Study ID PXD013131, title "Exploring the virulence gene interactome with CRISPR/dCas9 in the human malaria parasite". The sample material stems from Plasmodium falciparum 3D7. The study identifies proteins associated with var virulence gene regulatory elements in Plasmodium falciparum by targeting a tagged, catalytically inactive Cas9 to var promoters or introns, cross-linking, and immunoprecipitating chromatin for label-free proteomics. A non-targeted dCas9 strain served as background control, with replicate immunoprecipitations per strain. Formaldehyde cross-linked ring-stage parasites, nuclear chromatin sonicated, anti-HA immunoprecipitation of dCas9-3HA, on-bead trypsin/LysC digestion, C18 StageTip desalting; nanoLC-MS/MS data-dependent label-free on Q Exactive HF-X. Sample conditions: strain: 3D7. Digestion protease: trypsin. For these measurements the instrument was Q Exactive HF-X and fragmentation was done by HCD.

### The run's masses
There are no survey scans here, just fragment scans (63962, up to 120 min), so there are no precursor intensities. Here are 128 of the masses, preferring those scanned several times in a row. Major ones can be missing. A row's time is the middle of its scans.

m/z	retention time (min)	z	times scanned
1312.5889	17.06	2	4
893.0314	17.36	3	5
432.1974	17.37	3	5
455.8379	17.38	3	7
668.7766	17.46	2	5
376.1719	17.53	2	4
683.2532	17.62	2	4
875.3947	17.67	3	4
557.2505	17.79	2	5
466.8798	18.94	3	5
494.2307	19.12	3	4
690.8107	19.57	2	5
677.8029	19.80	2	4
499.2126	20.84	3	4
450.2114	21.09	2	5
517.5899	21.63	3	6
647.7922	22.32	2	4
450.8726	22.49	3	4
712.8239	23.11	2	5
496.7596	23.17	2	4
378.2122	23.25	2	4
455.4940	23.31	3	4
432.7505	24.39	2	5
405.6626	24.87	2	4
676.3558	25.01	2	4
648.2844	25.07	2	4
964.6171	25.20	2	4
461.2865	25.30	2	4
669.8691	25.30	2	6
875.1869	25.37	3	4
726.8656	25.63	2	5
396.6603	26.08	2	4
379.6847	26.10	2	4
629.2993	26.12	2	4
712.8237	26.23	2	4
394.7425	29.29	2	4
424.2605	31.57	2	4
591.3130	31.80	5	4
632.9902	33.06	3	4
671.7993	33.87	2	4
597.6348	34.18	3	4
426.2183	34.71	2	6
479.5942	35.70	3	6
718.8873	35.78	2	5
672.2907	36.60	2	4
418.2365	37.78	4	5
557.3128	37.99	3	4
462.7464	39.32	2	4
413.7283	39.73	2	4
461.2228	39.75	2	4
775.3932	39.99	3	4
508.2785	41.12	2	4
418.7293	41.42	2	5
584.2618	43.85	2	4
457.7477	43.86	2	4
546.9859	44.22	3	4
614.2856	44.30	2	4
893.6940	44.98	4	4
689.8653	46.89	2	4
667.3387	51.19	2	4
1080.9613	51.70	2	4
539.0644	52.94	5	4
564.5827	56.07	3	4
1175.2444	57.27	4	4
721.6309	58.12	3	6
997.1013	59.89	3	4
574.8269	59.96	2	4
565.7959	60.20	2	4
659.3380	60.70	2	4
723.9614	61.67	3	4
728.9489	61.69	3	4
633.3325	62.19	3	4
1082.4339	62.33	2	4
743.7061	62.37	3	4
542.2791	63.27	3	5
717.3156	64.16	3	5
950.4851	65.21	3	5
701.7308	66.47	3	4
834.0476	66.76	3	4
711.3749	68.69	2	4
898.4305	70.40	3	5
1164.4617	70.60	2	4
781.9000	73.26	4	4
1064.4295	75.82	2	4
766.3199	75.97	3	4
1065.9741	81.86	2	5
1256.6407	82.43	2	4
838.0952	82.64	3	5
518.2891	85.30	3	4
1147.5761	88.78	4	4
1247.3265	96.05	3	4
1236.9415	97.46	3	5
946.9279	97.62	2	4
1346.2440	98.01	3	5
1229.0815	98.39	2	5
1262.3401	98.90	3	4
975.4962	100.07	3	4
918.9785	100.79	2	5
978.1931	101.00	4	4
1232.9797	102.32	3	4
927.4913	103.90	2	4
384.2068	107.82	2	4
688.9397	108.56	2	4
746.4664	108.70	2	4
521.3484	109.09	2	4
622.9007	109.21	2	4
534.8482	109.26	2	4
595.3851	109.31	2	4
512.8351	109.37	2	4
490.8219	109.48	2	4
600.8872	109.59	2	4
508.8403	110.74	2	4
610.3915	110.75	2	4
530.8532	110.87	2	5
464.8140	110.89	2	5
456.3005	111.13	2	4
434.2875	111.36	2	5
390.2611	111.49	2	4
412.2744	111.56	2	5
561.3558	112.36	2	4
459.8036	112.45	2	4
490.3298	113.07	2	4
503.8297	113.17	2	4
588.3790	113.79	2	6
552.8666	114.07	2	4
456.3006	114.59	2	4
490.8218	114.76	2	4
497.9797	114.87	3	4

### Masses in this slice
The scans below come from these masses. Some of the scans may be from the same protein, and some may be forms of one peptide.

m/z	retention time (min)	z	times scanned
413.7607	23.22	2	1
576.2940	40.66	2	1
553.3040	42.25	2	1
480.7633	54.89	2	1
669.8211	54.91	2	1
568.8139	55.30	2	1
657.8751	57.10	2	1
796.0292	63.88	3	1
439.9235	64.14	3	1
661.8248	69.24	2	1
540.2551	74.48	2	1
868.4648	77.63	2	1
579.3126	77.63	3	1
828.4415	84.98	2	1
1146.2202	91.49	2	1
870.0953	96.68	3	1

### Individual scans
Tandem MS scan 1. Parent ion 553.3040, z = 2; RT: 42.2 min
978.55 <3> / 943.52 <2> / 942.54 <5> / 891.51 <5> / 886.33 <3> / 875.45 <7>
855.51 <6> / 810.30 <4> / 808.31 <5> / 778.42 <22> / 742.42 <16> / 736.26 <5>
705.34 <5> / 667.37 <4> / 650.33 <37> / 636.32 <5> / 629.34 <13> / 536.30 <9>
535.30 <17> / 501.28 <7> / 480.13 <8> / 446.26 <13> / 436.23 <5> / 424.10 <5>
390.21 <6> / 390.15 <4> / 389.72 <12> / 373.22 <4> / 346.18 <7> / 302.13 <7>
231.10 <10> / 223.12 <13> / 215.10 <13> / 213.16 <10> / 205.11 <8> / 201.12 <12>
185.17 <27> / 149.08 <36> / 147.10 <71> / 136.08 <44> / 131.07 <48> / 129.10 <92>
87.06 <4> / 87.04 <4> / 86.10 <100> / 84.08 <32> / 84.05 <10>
Fragment assignments: 436.23 y3 +NFR, 535.30 y4 +V, 650.33 y5 +D, 778.42 y6 +K, 389.72 y6^2+, 891.51 y7 +I, 446.26 y7^2+, 215.10 b2 +VD, 84.08 K-NH3 immonium, 86.10 L/I immonium, 87.06 N immonium
Putative IDs:
1. VDIKDVNFR - 0.99

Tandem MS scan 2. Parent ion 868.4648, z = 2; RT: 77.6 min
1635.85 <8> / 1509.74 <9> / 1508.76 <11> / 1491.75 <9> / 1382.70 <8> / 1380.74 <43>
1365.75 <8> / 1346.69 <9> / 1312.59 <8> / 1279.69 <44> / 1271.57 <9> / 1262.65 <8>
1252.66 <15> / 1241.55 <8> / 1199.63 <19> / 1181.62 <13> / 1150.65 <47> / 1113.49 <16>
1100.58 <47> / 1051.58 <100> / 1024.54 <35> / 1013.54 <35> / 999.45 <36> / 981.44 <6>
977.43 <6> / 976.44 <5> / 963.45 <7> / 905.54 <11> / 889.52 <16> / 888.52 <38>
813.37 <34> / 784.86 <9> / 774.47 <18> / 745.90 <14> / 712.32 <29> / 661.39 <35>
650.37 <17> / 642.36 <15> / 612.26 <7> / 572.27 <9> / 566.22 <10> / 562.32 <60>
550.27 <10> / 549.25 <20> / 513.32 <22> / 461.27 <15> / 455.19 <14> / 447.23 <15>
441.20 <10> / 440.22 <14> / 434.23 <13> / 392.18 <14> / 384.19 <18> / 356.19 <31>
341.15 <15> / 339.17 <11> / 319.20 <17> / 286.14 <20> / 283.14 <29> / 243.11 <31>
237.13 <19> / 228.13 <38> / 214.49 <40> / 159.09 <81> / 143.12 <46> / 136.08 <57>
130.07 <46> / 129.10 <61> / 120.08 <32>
Fragment assignments: 461.27 y4, 562.32 y5 +T, 661.39 y6 +V, 774.47 y7 +L, 888.52 y8 +N, 1051.58 y9 +Y, 1150.65 y10 +V, 1279.69 y11 +E, 1380.74 y12 +T, 228.13 b2 +IN, 356.19 b3 +Q, 129.10 y1-H2O, 1262.65 y11-NH3, 1491.75 y13-NH3, 745.90 y13-H2O^2+, 339.17 b3-NH3, 440.22 b4-NH3, 392.18 EVY internal, 136.08 Y immonium
Putative IDs:
1. INQTEVYNLVTNSLK - 0.99

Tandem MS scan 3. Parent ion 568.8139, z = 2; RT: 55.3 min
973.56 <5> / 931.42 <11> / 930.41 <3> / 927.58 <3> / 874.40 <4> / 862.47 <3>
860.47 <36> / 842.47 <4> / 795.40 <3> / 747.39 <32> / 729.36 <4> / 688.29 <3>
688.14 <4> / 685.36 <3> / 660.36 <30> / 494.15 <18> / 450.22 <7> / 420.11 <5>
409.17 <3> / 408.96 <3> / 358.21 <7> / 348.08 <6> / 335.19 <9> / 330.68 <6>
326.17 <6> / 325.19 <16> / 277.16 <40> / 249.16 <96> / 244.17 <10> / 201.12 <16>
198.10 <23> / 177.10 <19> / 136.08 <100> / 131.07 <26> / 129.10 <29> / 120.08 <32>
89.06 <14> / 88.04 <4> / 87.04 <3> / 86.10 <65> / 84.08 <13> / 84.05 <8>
Fragment assignments: 335.19 y3 +TSK, 450.22 y4 +D, 660.36 y6 +PI, 330.68 y6^2+, 747.39 y7 +S, 860.47 y8 +L, 973.56 y9 +L, 277.16 b2 +YL, 129.10 y1-H2O, 842.47 y8-H2O, 249.16 a2, 201.12 LS internal, 326.17 PID internal, 84.08 K-NH3 immonium, 86.10 L/I immonium, 88.04 D immonium, 136.08 Y immonium
Putative IDs:
1. YLLSPIDTSK - 0.99

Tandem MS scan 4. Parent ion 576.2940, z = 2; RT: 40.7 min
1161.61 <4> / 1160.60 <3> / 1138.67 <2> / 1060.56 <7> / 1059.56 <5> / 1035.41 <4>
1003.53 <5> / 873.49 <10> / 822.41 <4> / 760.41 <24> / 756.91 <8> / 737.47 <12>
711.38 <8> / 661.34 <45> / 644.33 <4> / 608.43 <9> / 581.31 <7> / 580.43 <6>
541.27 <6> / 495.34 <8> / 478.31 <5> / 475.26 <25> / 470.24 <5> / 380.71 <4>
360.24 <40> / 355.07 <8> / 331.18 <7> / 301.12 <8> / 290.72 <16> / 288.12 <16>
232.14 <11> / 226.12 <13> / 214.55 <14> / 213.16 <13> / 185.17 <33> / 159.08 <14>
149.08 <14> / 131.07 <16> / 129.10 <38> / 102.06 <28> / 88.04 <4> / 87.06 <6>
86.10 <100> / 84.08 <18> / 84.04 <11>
Fragment assignments: -
Putative IDs: not identified

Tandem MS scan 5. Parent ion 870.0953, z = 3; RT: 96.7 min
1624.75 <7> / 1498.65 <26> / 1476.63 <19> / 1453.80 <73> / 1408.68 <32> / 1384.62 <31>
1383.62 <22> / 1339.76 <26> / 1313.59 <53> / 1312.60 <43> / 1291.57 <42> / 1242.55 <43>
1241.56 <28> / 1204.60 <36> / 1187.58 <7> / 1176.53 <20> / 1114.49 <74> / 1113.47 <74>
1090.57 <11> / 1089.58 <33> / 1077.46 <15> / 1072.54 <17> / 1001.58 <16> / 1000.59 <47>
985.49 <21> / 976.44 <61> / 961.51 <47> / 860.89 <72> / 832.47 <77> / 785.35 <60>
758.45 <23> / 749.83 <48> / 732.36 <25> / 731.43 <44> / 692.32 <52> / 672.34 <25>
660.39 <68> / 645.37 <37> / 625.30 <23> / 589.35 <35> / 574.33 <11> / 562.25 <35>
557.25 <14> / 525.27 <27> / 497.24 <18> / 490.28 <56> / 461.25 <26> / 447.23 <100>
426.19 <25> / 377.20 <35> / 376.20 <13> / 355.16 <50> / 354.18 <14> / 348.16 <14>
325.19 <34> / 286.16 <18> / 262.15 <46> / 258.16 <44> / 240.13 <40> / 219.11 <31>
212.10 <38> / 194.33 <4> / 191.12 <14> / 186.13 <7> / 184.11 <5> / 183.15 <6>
Fragment assignments: 377.20 y3 +MAR, 490.28 y4 +I, 589.35 y5 +V, 660.39 y6 +A, 731.43 y7 +A, 832.47 y8 +T, 961.51 y9 +E, 1089.58 y10 +Q, 1204.60 y11 +D, 1408.68 y13 +GF, 219.11 b2 +FA, 348.16 b3 +E, 672.34 b6 +PNI, 1072.54 b10, 1187.58 y11-NH3, 191.12 a2, 325.19 PNI internal, 525.27 PNIAE internal
Putative IDs:
1. FAEPNIAEISQGFDQETAAVIMAR - 0.99

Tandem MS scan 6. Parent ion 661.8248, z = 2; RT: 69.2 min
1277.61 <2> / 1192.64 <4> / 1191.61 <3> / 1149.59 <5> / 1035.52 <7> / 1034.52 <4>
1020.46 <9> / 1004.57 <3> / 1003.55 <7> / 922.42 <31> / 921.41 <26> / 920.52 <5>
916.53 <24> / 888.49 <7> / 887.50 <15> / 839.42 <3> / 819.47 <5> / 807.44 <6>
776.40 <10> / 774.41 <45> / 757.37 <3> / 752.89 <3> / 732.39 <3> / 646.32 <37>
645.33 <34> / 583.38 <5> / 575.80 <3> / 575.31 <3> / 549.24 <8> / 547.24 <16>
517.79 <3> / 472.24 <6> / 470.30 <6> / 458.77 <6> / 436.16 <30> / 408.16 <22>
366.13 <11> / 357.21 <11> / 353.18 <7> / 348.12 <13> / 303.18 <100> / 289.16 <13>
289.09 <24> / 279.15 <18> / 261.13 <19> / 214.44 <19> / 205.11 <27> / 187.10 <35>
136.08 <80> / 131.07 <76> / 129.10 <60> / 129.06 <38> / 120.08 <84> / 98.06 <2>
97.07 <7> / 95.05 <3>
Fragment assignments: 303.18 y2 +QR, 547.24 y4 +ED, 646.32 y5 +V, 774.41 y6 +K, 887.50 y7 +I, 517.79 y8^2+ +F, 1149.59 y9 +D, 575.31 y9^2+, 289.09 b2 +(ac)-MD, 436.16 b3 +F, 549.24 b4 +I, 776.40 b6 +KV, 408.16 a3, 357.21 KVE internal, 470.30 IKVE internal, 472.24 KVED internal, 120.08 F immonium
Putative IDs:
1. (ac)-MDFIKVEDQR - 0.99

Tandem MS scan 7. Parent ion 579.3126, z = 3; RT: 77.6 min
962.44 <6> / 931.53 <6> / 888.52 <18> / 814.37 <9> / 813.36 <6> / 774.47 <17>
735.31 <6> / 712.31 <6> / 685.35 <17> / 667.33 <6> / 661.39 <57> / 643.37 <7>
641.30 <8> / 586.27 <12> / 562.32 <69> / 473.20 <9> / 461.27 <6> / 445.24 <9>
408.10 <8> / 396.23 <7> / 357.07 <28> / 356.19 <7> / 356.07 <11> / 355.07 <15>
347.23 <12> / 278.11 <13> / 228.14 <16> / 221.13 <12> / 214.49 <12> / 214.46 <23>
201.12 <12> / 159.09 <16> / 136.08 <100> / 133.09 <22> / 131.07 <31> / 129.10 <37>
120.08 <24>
The same neutral mass as scan 2, in a different charge state and at about the same time. Recurring here: scan 2's b2, b3, y4, y5, y6, y7 and y8.
Fragment assignments: 347.23 y3 +SLK, 461.27 y4 +N, 562.32 y5 +T, 661.39 y6 +V, 774.47 y7 +L, 888.52 y8 +N, 228.14 b2 +IN, 356.19 b3 +Q, 586.27 b5 +TE, 685.35 b6 +V, 962.44 b8 +YN, 129.10 y1-H2O, 643.37 y6-H2O, 667.33 b6-H2O, 201.12 VT internal, 278.11 YN internal, 473.20 NQTE internal, 136.08 Y immonium
Putative IDs:
1. INQTEVYNLVTNSLK - 0.99

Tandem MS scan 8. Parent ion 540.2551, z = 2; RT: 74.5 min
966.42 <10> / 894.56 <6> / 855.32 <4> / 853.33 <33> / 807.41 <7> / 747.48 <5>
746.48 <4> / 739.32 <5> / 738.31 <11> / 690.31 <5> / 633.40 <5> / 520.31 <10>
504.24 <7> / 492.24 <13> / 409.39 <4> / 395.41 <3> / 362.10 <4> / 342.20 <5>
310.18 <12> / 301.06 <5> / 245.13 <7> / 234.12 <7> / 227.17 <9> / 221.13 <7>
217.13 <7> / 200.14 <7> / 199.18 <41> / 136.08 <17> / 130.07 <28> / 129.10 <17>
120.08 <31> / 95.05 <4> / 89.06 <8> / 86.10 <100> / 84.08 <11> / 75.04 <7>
Fragment assignments: 492.24 y3 +WMR, 738.31 y5 +MD, 853.33 y6 +D, 966.42 y7 +L, 227.17 b2 +LL, 342.20 b3 +D, 199.18 a2, 362.10 DMD internal, 86.10 L/I immonium
Putative IDs:
1. LLDMDWMR - 0.95

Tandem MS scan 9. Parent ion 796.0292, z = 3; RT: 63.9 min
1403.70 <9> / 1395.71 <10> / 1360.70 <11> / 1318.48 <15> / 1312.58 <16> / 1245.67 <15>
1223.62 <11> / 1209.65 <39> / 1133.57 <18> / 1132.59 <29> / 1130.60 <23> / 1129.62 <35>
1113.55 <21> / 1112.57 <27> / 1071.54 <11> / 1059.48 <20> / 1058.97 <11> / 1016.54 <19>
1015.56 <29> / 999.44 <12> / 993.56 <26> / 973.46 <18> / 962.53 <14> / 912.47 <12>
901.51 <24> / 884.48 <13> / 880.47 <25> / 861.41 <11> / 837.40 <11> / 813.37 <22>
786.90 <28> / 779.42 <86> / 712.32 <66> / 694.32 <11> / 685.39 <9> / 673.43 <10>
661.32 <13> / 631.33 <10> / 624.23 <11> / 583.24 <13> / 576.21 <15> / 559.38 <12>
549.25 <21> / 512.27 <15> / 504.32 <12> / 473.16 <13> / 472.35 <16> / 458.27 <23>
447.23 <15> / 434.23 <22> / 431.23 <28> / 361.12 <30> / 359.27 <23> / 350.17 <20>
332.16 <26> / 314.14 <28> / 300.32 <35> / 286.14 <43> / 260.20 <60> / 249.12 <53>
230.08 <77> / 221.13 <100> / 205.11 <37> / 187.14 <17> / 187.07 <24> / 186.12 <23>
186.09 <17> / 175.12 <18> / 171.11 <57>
Fragment assignments: 260.20 y2 +LK, 359.27 y3 +V, 472.35 y4 +L, 559.38 y5 +S, 673.43 y6 +N, 901.51 y8 +NN, 1015.56 y9 +N, 1129.62 y10 +N, 230.08 b2 +ND, 361.12 b3 +M, 576.21 b5 +TN, 884.48 y8-NH3, 1112.57 y10-NH3, 1403.70 y12-NH3
Putative IDs:
1. NDMTNFQDYQNNNNNSLVLK - 0.99

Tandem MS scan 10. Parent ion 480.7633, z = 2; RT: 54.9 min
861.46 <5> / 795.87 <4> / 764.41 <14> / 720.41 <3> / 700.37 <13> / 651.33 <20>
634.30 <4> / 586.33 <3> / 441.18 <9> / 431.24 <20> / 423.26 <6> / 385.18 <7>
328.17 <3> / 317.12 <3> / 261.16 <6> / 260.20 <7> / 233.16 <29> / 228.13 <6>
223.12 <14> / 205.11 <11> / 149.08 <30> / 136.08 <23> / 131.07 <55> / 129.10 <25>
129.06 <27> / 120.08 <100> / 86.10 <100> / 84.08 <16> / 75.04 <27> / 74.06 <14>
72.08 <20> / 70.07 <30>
Fragment assignments: 260.20 y2 +LK, 423.26 y3 +Y, 586.33 y4 +Y, 700.37 y5 +N, 261.16 b2 +FL, 129.10 y1-H2O, 233.16 a2, 228.13 LN internal, 441.18 NYY internal, 84.08 K-NH3 immonium, 86.10 L/I immonium, 120.08 F immonium, 136.08 Y immonium
Putative IDs:
1. FLNYYLK - 0.60
2. FINYYIK - 0.10
3. other - 0.30

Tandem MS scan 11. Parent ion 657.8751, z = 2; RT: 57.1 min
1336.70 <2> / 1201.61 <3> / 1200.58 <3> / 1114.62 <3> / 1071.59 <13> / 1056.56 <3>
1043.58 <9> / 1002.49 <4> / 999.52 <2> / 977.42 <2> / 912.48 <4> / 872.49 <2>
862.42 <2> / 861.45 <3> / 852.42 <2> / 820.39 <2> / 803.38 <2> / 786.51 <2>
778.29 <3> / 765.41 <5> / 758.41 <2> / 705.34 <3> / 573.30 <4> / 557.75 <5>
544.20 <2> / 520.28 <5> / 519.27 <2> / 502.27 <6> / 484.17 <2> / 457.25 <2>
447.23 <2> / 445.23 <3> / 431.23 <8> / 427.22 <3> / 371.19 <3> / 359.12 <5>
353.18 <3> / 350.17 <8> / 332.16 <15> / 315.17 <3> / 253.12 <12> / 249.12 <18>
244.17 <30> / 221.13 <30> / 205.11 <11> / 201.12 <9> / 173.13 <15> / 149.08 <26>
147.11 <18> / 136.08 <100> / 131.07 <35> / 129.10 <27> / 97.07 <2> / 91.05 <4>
Fragment assignments: 147.11 y1 +K, 244.17 y2 +P, 872.49 y7, 1114.62 y9 +LE, 201.12 b2 +SI, 861.45 b7, 431.23 b7^2+, 1071.59 b9 +PI, 129.10 y1-H2O, 173.13 a2
Putative IDs:
1. SILEDRFPIPK - 0.98
Probable second peptide in the scan: LGSGSFGDIYVAK, 2+, precursor 657.34. Ions: 315.17 b4, 765.41 y7, 912.48 y8, 999.52 y9

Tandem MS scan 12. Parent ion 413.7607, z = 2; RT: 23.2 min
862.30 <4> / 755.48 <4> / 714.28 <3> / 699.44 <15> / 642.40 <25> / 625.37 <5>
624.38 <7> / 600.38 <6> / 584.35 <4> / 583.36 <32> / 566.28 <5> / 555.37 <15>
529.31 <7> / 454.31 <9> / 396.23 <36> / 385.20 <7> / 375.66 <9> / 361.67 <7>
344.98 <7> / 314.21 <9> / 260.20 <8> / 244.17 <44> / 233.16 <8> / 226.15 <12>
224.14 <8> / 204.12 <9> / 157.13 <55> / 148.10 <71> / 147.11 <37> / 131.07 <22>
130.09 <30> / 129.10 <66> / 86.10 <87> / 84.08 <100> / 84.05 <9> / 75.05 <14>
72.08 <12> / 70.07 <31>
Fragment assignments: 147.11 y1 +K, 244.17 y2 +P, 529.31 y4 +RE, 642.40 y5 +L, 755.48 y6 +L, 454.31 b4, 583.36 b5 +E, 129.10 y1-H2O, 130.09 y1-NH3, 226.15 y2-H2O, 624.38 y5-H2O, 625.37 y5-NH3, 157.13 a2, 555.37 a5, 70.07 P immonium, 84.05 E-H2O immonium, 84.08 K-NH3 immonium, 86.10 L/I immonium
Putative IDs:
1. ALLREPK - 0.99

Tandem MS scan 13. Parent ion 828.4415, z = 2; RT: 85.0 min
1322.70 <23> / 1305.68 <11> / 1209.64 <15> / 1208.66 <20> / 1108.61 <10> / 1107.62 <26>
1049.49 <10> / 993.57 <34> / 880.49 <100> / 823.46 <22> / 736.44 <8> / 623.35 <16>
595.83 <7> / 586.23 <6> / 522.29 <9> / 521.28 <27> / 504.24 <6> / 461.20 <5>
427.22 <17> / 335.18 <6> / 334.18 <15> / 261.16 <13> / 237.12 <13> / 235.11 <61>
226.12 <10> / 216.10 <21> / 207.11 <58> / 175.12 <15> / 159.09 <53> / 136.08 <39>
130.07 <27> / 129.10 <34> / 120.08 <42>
Fragment assignments: 175.12 y1 +R, 623.35 y5, 736.44 y6 +I, 823.46 y7 +S, 880.49 y8 +G, 993.57 y9 +I, 1107.62 y10 +N, 1208.66 y11 +T, 1322.70 y12 +N, 235.11 b2 +SF, 334.18 b3 +V, 595.83 y11-H2O^2+, 1305.68 y12-NH3, 207.11 a2, 216.10 NT internal, 261.16 FL internal, 120.08 F immonium
Putative IDs:
1. SFVNTNIGSITSFLR - 0.99

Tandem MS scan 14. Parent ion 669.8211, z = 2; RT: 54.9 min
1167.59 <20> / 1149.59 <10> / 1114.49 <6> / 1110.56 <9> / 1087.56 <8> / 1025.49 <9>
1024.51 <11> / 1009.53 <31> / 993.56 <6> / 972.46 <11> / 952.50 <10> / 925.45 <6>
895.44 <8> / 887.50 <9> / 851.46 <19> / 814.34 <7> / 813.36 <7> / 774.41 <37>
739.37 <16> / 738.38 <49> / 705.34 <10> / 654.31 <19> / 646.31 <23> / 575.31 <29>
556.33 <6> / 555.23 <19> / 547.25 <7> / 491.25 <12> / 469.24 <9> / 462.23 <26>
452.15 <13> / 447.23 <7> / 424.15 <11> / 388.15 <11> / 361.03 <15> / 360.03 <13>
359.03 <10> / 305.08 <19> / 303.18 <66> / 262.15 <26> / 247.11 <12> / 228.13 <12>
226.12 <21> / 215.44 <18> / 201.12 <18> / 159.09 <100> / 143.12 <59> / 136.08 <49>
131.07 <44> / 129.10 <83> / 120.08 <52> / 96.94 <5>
Compared with scan 6, this peptide measures about 15.99 Da heavier. Shared peaks include that scan's y2, y4, y5, y6, y7 and y9. Shifted by that mass: that scan's b2 to 305.08, b3 to 452.15.
Fragment assignments: 303.18 y2 +QR, 547.25 y4 +ED, 646.31 y5 +V, 774.41 y6 +K, 887.50 y7 +I, 1149.59 y9 +DF, 305.08 b2 +(ac)-M(ox)D, 452.15 b3 +F, 388.15 b3-CH4SO, 972.46 b8-CH4SO, 424.15 a3, 120.08 F immonium
Putative IDs:
1. (ac)-M(ox)DFIKVEDQR - 0.99

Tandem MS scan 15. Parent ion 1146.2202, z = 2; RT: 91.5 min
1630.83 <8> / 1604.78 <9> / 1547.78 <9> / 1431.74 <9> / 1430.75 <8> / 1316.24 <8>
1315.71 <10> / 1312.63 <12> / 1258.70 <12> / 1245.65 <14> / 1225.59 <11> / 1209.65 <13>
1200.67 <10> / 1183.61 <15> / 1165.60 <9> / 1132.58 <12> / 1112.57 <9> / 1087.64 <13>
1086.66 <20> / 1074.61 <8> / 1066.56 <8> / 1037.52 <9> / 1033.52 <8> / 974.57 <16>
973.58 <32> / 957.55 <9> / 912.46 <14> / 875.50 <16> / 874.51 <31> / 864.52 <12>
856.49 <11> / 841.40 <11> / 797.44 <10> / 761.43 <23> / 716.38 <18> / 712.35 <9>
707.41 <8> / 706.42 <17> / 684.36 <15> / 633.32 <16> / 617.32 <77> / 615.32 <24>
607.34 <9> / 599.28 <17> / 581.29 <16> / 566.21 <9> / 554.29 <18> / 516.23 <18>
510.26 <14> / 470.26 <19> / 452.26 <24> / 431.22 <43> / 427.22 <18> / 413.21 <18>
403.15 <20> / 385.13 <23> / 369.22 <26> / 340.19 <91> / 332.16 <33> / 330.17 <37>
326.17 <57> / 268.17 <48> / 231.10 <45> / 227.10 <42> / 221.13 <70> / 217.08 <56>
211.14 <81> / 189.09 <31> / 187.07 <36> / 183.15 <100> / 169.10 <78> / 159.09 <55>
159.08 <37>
Fragment assignments: -
Putative IDs: unassigned

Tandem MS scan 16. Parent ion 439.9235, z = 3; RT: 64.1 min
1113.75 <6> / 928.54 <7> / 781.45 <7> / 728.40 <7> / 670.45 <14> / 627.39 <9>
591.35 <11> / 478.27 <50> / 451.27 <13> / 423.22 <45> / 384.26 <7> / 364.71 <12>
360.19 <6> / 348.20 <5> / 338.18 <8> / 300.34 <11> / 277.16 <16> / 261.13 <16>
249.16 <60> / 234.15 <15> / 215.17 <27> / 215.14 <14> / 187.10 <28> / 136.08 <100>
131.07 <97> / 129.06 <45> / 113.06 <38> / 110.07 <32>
Fragment assignments: 234.15 y2 +SK, 478.27 y4 +PF, 591.35 y5 +I, 728.40 y6 +H, 364.71 y6^2+, 928.54 y8 +TV, 277.16 b2 +IY, 249.16 a2, 215.14 IT internal, 338.18 TVH internal, 451.27 ITVH internal, 110.07 H immonium, 136.08 Y immonium
Putative IDs:
1. IYITVHIPFSK - 0.99

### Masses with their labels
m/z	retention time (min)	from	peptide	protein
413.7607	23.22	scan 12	ALLREPK	PF3D7_0523000
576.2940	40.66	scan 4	unassigned	-
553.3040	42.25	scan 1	VDIKDVNFR	PF3D7_0523000
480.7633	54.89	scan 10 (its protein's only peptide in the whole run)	FLNYYLK (uncertain)	Plasmodium RESA N-terminal domain-containing protein (Q8IK74), if the peptide is right (rests on one peptide)
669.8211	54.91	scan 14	(ac)-M(ox)DFIKVEDQR	Glutaredoxin-like protein (C6KSR7)
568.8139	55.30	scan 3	YLLSPIDTSK	EH domain-containing protein (Q9NLB8)
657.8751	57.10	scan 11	SILEDRFPIPK	pfsec23
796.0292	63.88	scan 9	NDMTNFQDYQNNNNNSLVLK	PF3D7_0523000
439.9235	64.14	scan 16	IYITVHIPFSK	Large ribosomal subunit protein eL22 (Q8IB51)
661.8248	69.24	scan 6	(ac)-MDFIKVEDQR	Glutaredoxin-like protein (C6KSR7)
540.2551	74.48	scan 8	LLDMDWMR	EH domain-containing protein (Q9NLB8)
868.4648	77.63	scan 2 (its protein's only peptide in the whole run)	INQTEVYNLVTNSLK	Glycerol-3-phosphate 1-O-acyltransferase (Q8I5S7) (rests on one peptide)
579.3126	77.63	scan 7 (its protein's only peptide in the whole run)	INQTEVYNLVTNSLK	Glycerol-3-phosphate 1-O-acyltransferase (Q8I5S7) (rests on one peptide)
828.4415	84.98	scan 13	SFVNTNIGSITSFLR	Glutaredoxin-like protein (C6KSR7)
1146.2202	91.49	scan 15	unassigned	-
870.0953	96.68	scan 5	FAEPNIAEISQGFDQETAAVIMAR	pfsec23

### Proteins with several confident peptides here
- Scans 1, 9 and 12: 3 peptides of Multidrug resistance protein 1 (PF3D7_0523000, Q7K6A5). These scans cover residues 1126-1134, 1189-1208 and 1325-1331 of its 1419 residues.
- Scans 3 and 8: 2 peptides of EH domain-containing protein (PF3D7_0304200, Q9NLB8). These scans cover residues 366-373 and 443-452 of its 533 residues.
- Scans 5 and 11: 2 peptides of Protein transport protein SEC23 (pfsec23, Q8IB60). These scans cover residues 496-519 and 686-696 of its 759 residues.
- Scans 6, 13 and 14: 2 peptides of Glutaredoxin-like protein (PF3D7_0606900, C6KSR7). These scans cover residues 1-10 and 77-91 of its 219 residues.